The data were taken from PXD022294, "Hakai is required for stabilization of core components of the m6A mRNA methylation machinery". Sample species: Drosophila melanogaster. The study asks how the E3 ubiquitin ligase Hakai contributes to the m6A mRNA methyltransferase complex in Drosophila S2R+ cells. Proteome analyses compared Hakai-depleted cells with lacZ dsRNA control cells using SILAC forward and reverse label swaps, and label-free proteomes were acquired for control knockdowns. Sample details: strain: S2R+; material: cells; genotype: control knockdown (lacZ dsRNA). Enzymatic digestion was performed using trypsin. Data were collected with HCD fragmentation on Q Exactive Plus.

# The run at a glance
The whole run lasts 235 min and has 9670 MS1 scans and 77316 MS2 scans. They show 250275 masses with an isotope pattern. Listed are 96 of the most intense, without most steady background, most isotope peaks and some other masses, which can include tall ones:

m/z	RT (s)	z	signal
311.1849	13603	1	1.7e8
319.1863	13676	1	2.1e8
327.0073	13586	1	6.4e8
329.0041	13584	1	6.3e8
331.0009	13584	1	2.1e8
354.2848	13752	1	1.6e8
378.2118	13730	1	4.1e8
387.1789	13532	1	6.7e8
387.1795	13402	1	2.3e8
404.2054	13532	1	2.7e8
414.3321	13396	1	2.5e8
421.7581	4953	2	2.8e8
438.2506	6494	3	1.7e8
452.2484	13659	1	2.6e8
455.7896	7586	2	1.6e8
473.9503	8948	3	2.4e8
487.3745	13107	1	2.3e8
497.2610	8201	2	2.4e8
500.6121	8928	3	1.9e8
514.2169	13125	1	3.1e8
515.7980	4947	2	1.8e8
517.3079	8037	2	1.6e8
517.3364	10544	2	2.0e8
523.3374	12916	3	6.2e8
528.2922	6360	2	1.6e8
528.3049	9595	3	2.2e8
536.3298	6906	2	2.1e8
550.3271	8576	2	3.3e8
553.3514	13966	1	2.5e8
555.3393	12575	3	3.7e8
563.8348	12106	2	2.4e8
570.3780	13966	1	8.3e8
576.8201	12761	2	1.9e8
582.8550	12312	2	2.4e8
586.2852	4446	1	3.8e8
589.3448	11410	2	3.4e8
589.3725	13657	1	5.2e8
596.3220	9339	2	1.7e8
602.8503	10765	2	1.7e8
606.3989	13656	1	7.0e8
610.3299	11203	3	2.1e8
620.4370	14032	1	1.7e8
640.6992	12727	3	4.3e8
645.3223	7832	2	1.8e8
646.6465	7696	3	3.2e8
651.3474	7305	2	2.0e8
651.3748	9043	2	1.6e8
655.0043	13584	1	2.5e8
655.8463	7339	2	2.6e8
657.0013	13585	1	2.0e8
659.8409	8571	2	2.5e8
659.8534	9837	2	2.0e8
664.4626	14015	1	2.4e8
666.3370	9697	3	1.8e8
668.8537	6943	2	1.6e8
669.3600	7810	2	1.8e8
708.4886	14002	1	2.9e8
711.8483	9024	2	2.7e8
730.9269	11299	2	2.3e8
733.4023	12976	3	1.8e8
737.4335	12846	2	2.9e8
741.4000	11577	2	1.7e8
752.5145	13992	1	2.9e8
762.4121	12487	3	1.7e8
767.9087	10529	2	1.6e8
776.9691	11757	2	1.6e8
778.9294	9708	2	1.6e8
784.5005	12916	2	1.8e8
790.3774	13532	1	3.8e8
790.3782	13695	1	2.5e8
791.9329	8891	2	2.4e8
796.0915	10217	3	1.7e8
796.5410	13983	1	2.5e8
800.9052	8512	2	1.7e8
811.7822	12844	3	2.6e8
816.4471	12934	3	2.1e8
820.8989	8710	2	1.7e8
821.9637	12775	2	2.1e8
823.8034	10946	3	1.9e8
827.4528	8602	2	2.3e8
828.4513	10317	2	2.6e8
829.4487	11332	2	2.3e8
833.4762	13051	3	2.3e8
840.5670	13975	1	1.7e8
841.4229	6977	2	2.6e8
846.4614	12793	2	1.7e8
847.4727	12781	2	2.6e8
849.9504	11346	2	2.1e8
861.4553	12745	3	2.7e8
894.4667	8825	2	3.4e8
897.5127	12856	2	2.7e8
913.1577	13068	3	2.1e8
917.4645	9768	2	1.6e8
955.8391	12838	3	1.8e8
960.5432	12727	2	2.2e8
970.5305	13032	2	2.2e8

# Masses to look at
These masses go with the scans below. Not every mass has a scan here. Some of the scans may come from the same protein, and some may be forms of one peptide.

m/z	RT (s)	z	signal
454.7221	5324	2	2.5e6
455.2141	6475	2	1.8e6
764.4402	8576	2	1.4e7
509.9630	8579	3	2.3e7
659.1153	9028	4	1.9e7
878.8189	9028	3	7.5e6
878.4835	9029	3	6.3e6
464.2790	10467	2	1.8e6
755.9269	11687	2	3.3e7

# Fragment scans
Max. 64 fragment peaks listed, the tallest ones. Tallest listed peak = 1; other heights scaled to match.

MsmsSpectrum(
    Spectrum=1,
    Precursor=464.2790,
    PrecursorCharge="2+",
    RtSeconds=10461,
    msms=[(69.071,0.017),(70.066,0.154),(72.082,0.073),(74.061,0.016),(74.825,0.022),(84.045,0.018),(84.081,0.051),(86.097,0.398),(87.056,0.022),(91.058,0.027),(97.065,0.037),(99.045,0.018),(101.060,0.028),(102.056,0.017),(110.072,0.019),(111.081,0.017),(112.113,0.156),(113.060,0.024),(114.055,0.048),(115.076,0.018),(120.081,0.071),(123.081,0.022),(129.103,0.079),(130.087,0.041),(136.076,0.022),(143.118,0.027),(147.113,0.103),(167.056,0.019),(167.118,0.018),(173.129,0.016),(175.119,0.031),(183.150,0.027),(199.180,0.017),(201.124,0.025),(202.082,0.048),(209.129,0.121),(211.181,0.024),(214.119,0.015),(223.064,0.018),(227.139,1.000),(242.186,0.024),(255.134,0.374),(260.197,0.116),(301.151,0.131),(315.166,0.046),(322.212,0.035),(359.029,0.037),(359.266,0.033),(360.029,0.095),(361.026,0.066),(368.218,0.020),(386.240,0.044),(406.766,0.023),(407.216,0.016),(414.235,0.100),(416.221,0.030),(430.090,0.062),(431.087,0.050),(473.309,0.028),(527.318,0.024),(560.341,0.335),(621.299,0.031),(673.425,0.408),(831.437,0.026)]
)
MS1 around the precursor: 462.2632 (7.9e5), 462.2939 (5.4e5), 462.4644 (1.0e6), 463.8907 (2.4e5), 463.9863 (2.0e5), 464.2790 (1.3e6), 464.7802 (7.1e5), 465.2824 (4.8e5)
Top candidate: (+26)-DLISNVLK
Confidence: 0.75
Competing matches: something else (0.25)
Source protein: Fatty acid synthase (FASN1, B7Z001), if the peptide is right
Peak labels: 72.082: imm(V), 84.081: imm(K-NH3), 86.097: imm(L/I), 87.056: imm(N), 114.055: a1, 129.103: y1-H2O, 130.087: y1-NH3, 147.113: y1, 173.129: internal IS-CO, 201.124: internal IS, 202.082: internal SN, 214.119: internal NV, 227.139: a2, 242.186: y2-H2O, 255.134: b2, 260.197: y2, 301.151: internal SNV, 315.166: internal ISN, 359.266: y3, 368.218: b3, 414.235: internal ISNV, 473.309: y4, 560.341: y5, 673.425: y6

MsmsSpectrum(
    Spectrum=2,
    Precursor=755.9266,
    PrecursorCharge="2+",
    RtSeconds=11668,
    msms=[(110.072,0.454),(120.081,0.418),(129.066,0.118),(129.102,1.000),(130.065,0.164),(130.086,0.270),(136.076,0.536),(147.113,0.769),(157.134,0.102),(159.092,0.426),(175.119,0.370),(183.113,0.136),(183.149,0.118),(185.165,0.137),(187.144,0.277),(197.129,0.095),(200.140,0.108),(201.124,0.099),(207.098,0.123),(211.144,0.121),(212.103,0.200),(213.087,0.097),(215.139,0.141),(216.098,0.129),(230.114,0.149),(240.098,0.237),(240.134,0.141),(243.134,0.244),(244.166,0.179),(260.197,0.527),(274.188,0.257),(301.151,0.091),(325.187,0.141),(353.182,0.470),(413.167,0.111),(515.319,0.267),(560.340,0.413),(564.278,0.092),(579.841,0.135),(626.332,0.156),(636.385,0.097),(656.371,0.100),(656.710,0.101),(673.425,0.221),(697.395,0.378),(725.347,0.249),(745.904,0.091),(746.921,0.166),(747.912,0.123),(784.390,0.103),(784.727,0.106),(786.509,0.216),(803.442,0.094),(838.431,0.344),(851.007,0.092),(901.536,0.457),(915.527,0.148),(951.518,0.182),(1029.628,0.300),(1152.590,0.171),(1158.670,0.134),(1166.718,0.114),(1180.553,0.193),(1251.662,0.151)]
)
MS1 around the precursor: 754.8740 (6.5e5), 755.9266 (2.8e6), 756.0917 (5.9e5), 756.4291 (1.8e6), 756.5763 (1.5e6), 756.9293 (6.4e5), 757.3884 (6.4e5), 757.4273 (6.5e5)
Top candidate: (pyro)-QQLEKDLISNVLK
Confidence: 0.99
Source protein: Fatty acid synthase (FASN1, B7Z001)
Peak labels: 129.102: y1-H2O, 130.086: y1-NH3, 147.113: y1, 183.113: internal IS-H2O, 201.124: internal IS, 212.103: a2, 215.139: internal LE-CO, 240.098: b2, 243.134: internal LE, 260.197: y2, 301.151: internal SNV, 325.187: a3, 353.182: b3, 515.319: y9 2+, 560.340: y5, 579.841: y10 2+, 626.332: b11 2+, 636.385: y11 2+, 673.425: y6, 725.347: b6, 746.921: p-H2O 2+, 786.509: y7, 838.431: b7, 901.536: y8, 951.518: b8, 1029.628: y9, 1152.590: b10, 1158.670: y10, 1251.662: b11

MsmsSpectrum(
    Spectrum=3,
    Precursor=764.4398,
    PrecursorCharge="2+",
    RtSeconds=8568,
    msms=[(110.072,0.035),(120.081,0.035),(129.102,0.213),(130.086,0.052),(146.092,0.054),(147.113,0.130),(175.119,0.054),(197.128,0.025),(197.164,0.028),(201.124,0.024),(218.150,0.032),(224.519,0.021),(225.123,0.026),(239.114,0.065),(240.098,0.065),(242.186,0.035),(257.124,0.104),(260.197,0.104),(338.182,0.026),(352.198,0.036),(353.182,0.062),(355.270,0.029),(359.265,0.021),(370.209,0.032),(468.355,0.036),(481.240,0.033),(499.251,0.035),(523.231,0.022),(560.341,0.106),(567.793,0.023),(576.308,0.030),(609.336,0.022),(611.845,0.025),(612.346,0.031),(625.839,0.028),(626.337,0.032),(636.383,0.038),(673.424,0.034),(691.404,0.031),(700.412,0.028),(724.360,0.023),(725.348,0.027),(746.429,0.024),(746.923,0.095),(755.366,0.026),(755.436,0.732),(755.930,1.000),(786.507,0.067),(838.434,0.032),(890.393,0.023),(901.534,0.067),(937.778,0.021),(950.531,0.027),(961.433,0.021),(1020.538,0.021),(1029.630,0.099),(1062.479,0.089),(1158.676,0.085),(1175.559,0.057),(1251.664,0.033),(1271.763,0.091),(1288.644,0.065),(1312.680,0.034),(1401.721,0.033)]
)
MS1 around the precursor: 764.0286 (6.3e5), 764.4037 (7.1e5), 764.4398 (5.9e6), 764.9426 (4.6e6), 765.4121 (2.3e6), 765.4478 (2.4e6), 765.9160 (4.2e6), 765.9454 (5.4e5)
Against scan 2, the neutral mass is about 17.03 Da heavier. Shared peaks include scan 2's y2, y5, y6, y7, y8, y9, y10 and y11 2+. Shifted by that mass: scan 2's b2 to 257.124, b3 to 370.209.
Top candidate: QQLEKDLISNVLK
Confidence: 0.99
Source protein: Fatty acid synthase (FASN1, B7Z001)
Peak labels: 129.102: y1-H2O, 130.086: y1-NH3, 147.113: y1, 201.124: internal IS, 239.114: b2-H2O, 240.098: b2-NH3, 257.124: b2, 260.197: y2, 352.198: b3-H2O, 353.182: b3-NH3, 359.265: y3, 370.209: b3, 481.240: b4-H2O, 499.251: b4, 560.341: y5, 576.308: b10-H2O 2+, 609.336: b5-H2O, 625.839: b11-H2O 2+, 626.337: b11-NH3 2+, 636.383: y11 2+, 673.424: y6, 691.404: y12-H2O 2+, 700.412: y12 2+, 724.360: b6-H2O, 725.348: b6-NH3, 755.436: p-H2O 2+, 755.930: p-NH3 2+, 786.507: y7, 838.434: b7-NH3, 901.534: y8, 950.531: b8-H2O, 1029.630: y9, 1158.676: y10, 1251.664: b11-NH3, 1271.763: y11
Further peaks fit a co-eluting peptide: KLLLTAIDC(nem)TDAK [z=2] - 218.150: y2, 242.186: b2, 355.270: b3, 468.355: b4, 890.393: y7, 961.433: y8, 1062.479: y9, 1175.559: y10, 1288.644: y11, 1312.680: b11, 1401.721: y12

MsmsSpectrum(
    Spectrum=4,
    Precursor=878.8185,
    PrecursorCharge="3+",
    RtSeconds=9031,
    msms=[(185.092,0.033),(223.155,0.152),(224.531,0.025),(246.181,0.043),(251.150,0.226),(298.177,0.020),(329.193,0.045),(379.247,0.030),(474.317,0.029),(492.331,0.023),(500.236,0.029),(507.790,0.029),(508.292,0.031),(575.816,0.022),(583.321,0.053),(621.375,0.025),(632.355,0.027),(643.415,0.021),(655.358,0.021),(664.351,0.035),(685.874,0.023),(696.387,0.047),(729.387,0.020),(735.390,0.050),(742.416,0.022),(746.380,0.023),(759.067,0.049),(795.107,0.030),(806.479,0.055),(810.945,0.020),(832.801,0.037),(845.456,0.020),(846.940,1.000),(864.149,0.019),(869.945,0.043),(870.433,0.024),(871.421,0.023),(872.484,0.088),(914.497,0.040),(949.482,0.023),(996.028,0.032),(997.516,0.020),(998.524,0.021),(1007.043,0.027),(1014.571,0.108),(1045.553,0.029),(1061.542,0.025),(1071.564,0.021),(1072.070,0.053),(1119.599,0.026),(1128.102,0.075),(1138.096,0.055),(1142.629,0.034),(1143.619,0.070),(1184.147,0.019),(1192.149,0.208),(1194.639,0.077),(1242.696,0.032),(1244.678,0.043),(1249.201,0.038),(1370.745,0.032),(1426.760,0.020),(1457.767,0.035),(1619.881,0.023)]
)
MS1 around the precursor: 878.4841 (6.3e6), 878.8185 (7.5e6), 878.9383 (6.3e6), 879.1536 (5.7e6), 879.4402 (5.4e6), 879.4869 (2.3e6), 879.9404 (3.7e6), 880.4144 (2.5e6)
Top candidate: HLKLETQQATLQVEHAYVNALVK with an M+1 precursor
Confidence: 0.99
Source protein: Fatty acid synthase (FASN1, B7Z001)
Peak labels: 223.155: a2, 246.181: y2, 251.150: b2, 379.247: b3, 474.317: b4-H2O, 492.331: b4, 507.790: y9 2+, 508.292: y9 2+ iso1, 575.816: b10 2+, 621.375: b5, 632.355: b11 2+, 643.415: y6, 685.874: y12 2+, 696.387: b12 2+, 742.416: y13 2+, 795.107: y21 3+, 806.479: y7, 832.801: y22 3+, 872.484: p-H2O 3+, 914.497: b16 2+, 996.028: b17 2+, 998.524: y18-NH3 2+, 1007.043: y18 2+, 1014.571: y9, 1045.553: b18 2+, 1071.564: y19 2+, 1072.070: y19 2+ iso1, 1119.599: y20-NH3 2+, 1128.102: y20 2+, 1138.096: b20 2+, 1143.619: y10, 1192.149: y21 2+, 1194.639: b21 2+, 1242.696: y11, 1370.745: y12, 1619.881: b14

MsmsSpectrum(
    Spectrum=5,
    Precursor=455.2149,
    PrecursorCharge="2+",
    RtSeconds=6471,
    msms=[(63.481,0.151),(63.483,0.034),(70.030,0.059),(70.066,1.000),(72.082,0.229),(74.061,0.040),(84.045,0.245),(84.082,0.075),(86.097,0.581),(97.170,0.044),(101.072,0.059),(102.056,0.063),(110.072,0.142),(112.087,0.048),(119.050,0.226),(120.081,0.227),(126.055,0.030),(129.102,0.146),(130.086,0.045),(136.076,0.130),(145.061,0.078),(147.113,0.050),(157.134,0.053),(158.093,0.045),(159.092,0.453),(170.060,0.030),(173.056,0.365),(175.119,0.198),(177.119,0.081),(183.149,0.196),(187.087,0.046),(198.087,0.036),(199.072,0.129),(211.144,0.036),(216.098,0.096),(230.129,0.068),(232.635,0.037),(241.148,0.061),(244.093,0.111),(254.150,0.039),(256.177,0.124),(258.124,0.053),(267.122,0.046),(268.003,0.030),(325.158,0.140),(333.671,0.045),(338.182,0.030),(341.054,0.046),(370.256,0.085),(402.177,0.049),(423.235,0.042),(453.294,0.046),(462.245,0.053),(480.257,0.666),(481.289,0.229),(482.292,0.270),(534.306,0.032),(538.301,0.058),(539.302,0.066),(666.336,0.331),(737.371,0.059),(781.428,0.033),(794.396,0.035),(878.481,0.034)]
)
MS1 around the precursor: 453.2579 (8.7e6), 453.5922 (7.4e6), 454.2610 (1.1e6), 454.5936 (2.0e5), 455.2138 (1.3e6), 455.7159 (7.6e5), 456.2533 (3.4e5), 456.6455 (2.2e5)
Top candidate: N(deam)GAWGTFR
Confidence: 0.99
Source protein: Fatty acid synthase (FASN1, B7Z001)
Peak labels: 74.061: imm(T), 112.087: imm(R-NH3), 120.081: imm(F), 145.061: a2, 158.093: y1-NH3, 159.092: imm(W), 173.056: b2, 175.119: y1, 216.098: a3, 244.093: b3, 325.158: y5-NH3 2+, 333.671: y5 2+, 423.235: y3, 462.245: y4-H2O, 480.257: y4, 666.336: y5, 737.371: y6, 794.396: y7

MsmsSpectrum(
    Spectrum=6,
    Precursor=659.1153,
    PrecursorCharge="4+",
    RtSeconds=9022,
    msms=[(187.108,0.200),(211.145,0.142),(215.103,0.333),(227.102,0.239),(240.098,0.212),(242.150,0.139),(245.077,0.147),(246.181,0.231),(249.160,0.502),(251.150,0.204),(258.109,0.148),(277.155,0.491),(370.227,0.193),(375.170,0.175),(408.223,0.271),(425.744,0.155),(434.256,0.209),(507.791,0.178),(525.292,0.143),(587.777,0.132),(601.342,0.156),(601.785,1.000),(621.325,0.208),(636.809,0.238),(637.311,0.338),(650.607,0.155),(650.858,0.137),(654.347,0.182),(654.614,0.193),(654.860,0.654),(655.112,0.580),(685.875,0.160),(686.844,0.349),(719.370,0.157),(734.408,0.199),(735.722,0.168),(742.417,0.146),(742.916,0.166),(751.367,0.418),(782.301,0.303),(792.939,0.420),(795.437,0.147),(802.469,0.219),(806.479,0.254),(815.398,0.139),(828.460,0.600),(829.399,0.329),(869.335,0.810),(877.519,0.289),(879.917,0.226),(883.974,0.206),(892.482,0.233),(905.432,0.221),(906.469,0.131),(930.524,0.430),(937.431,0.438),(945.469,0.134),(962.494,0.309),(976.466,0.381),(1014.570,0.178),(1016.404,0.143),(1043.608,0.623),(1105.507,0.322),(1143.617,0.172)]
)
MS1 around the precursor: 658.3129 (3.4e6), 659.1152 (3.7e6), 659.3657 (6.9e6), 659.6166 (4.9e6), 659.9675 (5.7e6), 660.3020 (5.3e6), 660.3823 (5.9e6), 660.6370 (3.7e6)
Top candidate: HLKLETQQATLQVEHAYVNALVK
Confidence: 0.99
Source protein: Fatty acid synthase (FASN1, B7Z001)
Peak labels: 246.181: y2, 251.150: b2, 425.744: b7 2+, 507.791: y9 2+, 525.292: b9 2+, 654.614: p-H2O 4+, 654.860: p-NH3 4+, 655.112: p-NH3 4+ iso1, 685.875: y12 2+, 742.417: y13 2+, 742.916: y13 2+ iso1, 792.939: y14 2+, 806.479: y7, 828.460: y15 2+, 877.519: y8, 883.974: y16-NH3 2+, 892.482: y16 2+, 1014.570: y9, 1143.617: y10
Further peaks fit a co-eluting peptide: KLSEYINNFSDEYC(nem)K [z=3] - 375.170: y2, 621.325: b5, 734.408: b6, 782.301: y5, 869.335: y6, 962.494: b8, 1016.404: y7

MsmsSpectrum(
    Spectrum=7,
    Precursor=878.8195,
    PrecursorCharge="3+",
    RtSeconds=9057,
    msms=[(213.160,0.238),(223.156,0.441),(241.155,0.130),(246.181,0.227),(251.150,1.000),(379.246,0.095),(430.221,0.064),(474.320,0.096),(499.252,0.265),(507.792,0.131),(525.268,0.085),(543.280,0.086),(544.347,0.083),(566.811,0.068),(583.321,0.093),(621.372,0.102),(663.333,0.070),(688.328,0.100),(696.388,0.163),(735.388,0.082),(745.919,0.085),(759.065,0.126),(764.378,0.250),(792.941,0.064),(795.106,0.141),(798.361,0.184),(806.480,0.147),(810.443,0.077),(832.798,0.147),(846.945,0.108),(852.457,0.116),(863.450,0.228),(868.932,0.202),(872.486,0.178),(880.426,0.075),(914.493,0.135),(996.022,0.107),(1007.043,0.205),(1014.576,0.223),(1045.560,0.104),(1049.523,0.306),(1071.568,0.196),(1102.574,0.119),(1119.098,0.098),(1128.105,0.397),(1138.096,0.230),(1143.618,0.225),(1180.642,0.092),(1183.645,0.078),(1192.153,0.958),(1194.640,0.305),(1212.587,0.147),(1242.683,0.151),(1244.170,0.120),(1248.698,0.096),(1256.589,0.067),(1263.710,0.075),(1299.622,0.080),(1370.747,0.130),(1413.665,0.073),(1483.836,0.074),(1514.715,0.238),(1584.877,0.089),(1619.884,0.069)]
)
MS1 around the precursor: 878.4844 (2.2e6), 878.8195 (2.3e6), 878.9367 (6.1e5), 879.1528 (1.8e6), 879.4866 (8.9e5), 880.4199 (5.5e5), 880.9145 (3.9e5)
Top candidate: HLKLETQQATLQVEHAYVNALVK with an M+1 precursor
Confidence: 0.99
Source protein: Fatty acid synthase (FASN1, B7Z001)
Peak labels: 213.160: internal LV, 223.156: a2, 246.181: y2, 251.150: b2, 379.246: b3, 474.320: b4-H2O, 507.792: y9 2+, 544.347: y5, 566.811: b10-H2O 2+, 621.372: b5, 696.388: b12 2+, 745.919: b13 2+, 792.941: y14 2+, 795.106: y21 3+, 806.480: y7, 810.443: b14 2+, 832.798: y22 3+, 872.486: p-H2O 3+, 914.493: b16 2+, 996.022: b17 2+, 1007.043: y18 2+, 1014.576: y9, 1045.560: b18 2+, 1071.568: y19 2+, 1102.574: b19 2+, 1119.098: y20-H2O 2+, 1128.105: y20 2+, 1138.096: b20 2+, 1143.618: y10, 1183.645: y21-NH3 2+, 1192.153: y21 2+, 1194.640: b21 2+, 1242.683: y11, 1244.170: b22 2+, 1248.698: y22 2+, 1263.710: b11, 1370.747: y12, 1483.836: y13, 1584.877: y14, 1619.884: b14

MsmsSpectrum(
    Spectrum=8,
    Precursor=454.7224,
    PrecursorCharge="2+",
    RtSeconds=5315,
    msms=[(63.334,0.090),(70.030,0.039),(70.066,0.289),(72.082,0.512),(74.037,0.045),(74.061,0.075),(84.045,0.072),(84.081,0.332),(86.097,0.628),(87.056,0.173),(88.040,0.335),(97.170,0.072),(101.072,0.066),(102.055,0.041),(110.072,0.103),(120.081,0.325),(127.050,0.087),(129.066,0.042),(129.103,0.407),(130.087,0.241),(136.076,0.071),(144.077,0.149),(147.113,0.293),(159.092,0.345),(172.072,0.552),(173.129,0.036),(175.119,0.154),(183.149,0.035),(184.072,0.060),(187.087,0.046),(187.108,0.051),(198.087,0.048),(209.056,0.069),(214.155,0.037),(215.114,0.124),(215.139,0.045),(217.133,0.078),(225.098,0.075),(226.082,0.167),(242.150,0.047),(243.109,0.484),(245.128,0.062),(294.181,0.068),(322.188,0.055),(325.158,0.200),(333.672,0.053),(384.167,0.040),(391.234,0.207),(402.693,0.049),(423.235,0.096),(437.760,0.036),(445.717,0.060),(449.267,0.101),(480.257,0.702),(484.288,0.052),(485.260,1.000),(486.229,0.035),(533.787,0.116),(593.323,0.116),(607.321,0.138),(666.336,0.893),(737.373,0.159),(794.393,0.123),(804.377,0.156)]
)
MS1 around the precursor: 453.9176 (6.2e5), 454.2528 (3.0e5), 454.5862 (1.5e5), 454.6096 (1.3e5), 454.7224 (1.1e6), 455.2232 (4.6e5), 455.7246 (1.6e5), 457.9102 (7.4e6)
Against scan 5, the neutral mass is about 0.99 Da lighter. Shared peaks include that scan's y1, y3, y4, y5, y5 2+, y6 and y7. Moved by the same mass: that scan's b2 to 172.072, b3 to 243.109.
Top candidate: NGAWGTFR
Confidence: 0.99
Source protein: Fatty acid synthase (FASN1, B7Z001)
Peak labels: 74.061: imm(T), 87.056: a1, 101.072: internal GA-CO, 120.081: imm(F), 129.066: internal GA, 144.077: a2, 159.092: imm(W), 172.072: b2, 175.119: y1, 215.114: a3, 225.098: b3-H2O, 226.082: b3-NH3, 243.109: b3, 322.188: y2, 325.158: y5-NH3 2+, 333.672: y5 2+, 423.235: y3, 445.717: p-H2O 2+, 480.257: y4, 666.336: y5, 737.373: y6, 794.393: y7

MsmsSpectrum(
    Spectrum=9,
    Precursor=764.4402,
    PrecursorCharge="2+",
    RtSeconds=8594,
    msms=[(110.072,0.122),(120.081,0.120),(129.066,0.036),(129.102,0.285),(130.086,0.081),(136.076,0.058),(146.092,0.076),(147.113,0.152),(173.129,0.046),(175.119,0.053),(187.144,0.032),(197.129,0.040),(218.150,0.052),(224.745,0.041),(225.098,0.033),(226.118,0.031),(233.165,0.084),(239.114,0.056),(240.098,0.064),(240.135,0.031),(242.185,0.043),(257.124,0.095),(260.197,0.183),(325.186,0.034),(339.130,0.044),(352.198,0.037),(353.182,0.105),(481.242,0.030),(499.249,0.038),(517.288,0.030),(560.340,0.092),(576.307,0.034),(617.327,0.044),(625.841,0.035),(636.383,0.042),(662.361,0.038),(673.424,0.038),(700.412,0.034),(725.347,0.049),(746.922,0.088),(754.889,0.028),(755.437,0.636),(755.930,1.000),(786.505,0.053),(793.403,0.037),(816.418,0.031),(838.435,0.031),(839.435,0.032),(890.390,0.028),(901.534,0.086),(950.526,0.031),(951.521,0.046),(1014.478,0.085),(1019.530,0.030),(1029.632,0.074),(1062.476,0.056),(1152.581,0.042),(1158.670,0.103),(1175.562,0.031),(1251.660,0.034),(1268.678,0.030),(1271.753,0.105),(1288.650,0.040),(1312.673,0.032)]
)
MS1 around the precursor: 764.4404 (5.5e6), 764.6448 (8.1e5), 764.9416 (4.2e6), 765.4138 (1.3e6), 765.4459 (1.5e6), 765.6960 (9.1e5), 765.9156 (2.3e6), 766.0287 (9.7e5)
Same precursor as scan 3 and at about the same time. The peaks in common include that scan's y6, y7, y8, y9, y10, y11, y11 2+ and y12 2+.
Top candidate: QQLEKDLISNVLK
Confidence: 0.99
Source protein: Fatty acid synthase (FASN1, B7Z001)
Peak labels: 129.102: y1-H2O, 130.086: y1-NH3, 147.113: y1, 239.114: b2-H2O, 240.098: b2-NH3, 257.124: b2, 260.197: y2, 352.198: b3-H2O, 353.182: b3-NH3, 481.242: b4-H2O, 499.249: b4, 560.340: y5, 576.307: b10-H2O 2+, 625.841: b11-H2O 2+, 636.383: y11 2+, 673.424: y6, 700.412: y12 2+, 725.347: b6-NH3, 755.437: p-H2O 2+, 755.930: p-NH3 2+, 786.505: y7, 838.435: b7-NH3, 839.435: b7-NH3 iso1, 901.534: y8, 950.526: b8-H2O, 951.521: b8-NH3, 1029.632: y9, 1152.581: b10-NH3, 1158.670: y10, 1251.660: b11-NH3, 1268.678: b11, 1271.753: y11
Further peaks fit a co-eluting peptide: KLLLTAIDC(nem)TDAK [z=2] - 218.150: y2, 242.185: b2, 890.390: y7, 1062.476: y9, 1175.562: y10, 1288.650: y11, 1312.673: b11

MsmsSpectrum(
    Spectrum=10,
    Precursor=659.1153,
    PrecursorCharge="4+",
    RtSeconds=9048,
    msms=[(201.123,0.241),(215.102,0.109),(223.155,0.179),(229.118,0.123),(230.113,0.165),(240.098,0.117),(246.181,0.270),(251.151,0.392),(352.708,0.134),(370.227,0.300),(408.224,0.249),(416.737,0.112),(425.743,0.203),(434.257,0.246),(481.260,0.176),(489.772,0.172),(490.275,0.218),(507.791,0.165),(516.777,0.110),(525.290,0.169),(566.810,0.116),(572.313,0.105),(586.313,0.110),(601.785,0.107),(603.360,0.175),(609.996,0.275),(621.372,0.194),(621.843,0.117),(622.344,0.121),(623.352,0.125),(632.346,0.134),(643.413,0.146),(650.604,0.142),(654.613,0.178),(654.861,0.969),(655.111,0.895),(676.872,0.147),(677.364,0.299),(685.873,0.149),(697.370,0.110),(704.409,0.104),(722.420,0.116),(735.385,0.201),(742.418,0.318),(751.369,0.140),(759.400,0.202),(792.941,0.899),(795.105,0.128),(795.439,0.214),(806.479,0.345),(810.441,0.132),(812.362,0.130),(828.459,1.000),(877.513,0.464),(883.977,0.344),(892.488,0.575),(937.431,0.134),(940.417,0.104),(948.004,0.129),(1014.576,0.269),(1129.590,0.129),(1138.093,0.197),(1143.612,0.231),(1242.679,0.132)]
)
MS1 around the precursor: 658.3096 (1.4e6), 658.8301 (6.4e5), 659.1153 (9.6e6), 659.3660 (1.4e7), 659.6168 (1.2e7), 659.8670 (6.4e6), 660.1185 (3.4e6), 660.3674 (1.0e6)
The same precursor as scan 6 and at about the same time. Recurring here: that scan's y9, y9 2+, y10, y12 2+, y13 2+, y14 2+, y15 2+ and y16 2+.
Top candidate: HLKLETQQATLQVEHAYVNALVK
Confidence: 0.99
Source protein: Fatty acid synthase (FASN1, B7Z001)
Peak labels: 201.123: internal VE-CO, 223.155: a2, 229.118: internal VE, 230.113: internal TQ, 246.181: y2, 251.151: b2, 352.708: b6-H2O 2+, 416.737: b7-H2O 2+, 425.743: b7 2+, 481.260: b8-NH3 2+, 489.772: b8 2+, 507.791: y9 2+, 516.777: b9-NH3 2+, 525.290: b9 2+, 566.810: b10-H2O 2+, 572.313: y10 2+, 586.313: b15 3+, 603.360: b5-H2O, 609.996: b16 3+, 621.372: b5, 621.843: y11 2+, 622.344: y11 2+ iso1, 623.352: b11-H2O 2+, 643.413: y6, 654.613: p-H2O 4+, 654.861: p-NH3 4+, 655.111: p-NH3 4+ iso1, 676.872: y12-H2O 2+, 677.364: y12-NH3 2+, 685.873: y12 2+, 697.370: b18 3+, 704.409: b6-H2O, 722.420: b6, 735.385: b19 3+, 742.418: y13 2+, 792.941: y14 2+, 795.105: y21 3+, 795.439: y21 3+ iso1, 806.479: y7, 810.441: b14 2+, 828.459: y15 2+, 877.513: y8, 883.977: y16-NH3 2+, 892.488: y16 2+, 948.004: y17-NH3 2+, 1014.576: y9, 1129.590: b20-NH3 2+, 1138.093: b20 2+, 1143.612: y10, 1242.679: y11

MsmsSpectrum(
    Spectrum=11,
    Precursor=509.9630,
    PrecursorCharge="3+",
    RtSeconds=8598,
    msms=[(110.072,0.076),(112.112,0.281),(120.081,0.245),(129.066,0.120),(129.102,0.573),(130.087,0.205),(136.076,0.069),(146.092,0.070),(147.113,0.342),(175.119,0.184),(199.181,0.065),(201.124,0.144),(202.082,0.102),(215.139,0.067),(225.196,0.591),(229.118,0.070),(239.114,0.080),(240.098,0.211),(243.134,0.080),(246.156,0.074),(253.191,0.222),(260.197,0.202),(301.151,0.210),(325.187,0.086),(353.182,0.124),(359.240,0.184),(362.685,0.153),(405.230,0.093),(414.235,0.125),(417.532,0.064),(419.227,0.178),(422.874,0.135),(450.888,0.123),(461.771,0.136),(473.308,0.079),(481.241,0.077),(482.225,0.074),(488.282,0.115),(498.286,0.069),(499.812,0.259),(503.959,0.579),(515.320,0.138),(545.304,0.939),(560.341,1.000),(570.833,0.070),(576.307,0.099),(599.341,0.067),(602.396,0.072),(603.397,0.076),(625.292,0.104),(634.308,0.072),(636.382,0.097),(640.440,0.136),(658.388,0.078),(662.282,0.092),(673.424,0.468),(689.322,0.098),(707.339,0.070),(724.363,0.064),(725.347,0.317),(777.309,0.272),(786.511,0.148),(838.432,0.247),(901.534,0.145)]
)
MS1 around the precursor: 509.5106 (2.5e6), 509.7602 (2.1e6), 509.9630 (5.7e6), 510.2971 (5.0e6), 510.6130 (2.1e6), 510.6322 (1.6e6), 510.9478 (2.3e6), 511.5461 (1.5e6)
Same neutral mass as scan 9, at another charge and at about the same time. The peaks in common include that scan's y1, y2, y5, y6, y7, y8 and y11 2+.
Top candidate: QQLEKDLISNVLK
Confidence: 0.99
Source protein: Fatty acid synthase (FASN1, B7Z001)
Peak labels: 129.102: y1-H2O, 130.087: y1-NH3, 147.113: y1, 201.124: internal IS, 202.082: internal SN, 215.139: internal LE-CO, 229.118: internal DL, 239.114: b2-H2O, 240.098: b2-NH3, 243.134: internal LE, 260.197: y2, 301.151: internal SNV, 353.182: b3-NH3, 362.685: b6-H2O 2+, 414.235: internal ISNV, 419.227: b7-H2O 2+, 473.308: y4, 481.241: b4-H2O, 482.225: b4-NH3, 503.959: p-H2O 3+, 515.320: y9 2+, 560.341: y5, 570.833: y10-H2O 2+, 576.307: b10-H2O 2+, 636.382: y11 2+, 673.424: y6, 724.363: b6-H2O, 725.347: b6-NH3, 786.511: y7, 838.432: b7-NH3, 901.534: y8

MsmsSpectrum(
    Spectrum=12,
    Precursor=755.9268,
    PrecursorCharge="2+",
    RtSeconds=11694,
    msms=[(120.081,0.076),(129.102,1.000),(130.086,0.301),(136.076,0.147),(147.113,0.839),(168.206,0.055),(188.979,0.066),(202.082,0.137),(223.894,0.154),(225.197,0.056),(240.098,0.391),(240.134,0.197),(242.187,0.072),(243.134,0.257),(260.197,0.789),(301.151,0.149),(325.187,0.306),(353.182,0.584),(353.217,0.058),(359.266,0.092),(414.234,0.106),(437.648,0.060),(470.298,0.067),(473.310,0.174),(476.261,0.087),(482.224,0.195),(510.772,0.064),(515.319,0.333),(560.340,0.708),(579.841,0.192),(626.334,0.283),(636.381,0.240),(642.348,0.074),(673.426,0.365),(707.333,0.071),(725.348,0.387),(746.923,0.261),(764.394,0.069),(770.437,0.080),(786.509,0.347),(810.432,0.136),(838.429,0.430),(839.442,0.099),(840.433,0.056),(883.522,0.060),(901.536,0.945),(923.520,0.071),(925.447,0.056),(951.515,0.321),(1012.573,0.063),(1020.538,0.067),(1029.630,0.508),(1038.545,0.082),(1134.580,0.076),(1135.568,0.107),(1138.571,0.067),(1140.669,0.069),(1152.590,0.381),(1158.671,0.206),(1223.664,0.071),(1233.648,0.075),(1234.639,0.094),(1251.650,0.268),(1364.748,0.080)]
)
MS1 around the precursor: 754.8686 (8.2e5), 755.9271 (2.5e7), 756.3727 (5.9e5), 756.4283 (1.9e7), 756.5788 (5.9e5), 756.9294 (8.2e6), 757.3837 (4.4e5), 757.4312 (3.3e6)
The same precursor as scan 2 and at about the same time. The peaks in common include that scan's y6, y7, y8, y9, y9 2+, y10, y10 2+ and y11 2+.
Top candidate: (pyro)-QQLEKDLISNVLK
Confidence: 0.99
Source protein: Fatty acid synthase (FASN1, B7Z001)
Peak labels: 129.102: y1-H2O, 130.086: y1-NH3, 147.113: y1, 202.082: internal SN, 240.098: b2, 242.187: y2-H2O, 243.134: internal LE, 260.197: y2, 301.151: internal SNV, 325.187: a3, 353.182: b3, 359.266: y3, 414.234: internal ISNV, 470.298: internal KDLI, 473.310: y4, 476.261: b8 2+, 482.224: b4, 510.772: b9-H2O 2+, 515.319: y9 2+, 560.340: y5, 579.841: y10 2+, 626.334: b11 2+, 636.381: y11 2+, 673.426: y6, 707.333: b6-H2O, 725.348: b6, 746.923: p-H2O 2+, 786.509: y7, 810.432: a7, 838.429: b7, 883.522: y8-H2O, 901.536: y8, 923.520: a8, 951.515: b8, 1020.538: b9-H2O, 1029.630: y9, 1038.545: b9, 1134.580: b10-H2O, 1135.568: b10-NH3, 1140.669: y10-H2O, 1152.590: b10, 1158.671: y10, 1223.664: a11, 1233.648: b11-H2O, 1234.639: b11-NH3, 1251.650: b11, 1364.748: b12

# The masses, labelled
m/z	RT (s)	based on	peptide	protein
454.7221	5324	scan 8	NGAWGTFR	FASN1
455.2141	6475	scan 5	N(deam)GAWGTFR	FASN1
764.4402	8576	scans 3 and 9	QQLEKDLISNVLK	FASN1
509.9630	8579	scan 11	QQLEKDLISNVLK	FASN1
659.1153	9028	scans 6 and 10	HLKLETQQATLQVEHAYVNALVK	FASN1
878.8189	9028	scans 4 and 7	HLKLETQQATLQVEHAYVNALVK with an M+1 precursor	FASN1
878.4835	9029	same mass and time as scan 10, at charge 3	HLKLETQQATLQVEHAYVNALVK	FASN1
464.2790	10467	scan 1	(+26)-DLISNVLK (uncertain)	FASN1, if the peptide is right
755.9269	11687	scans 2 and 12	(pyro)-QQLEKDLISNVLK	FASN1

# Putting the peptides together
- Scans 2, 3, 4, 5, 6, 7, 8, 9, 10, 11 and 12: 3 peptides of Fatty acid synthase (FASN1, B7Z001). These scans cover residues 1523-1566 of its 2540 residues. Scan 1 may belong here too.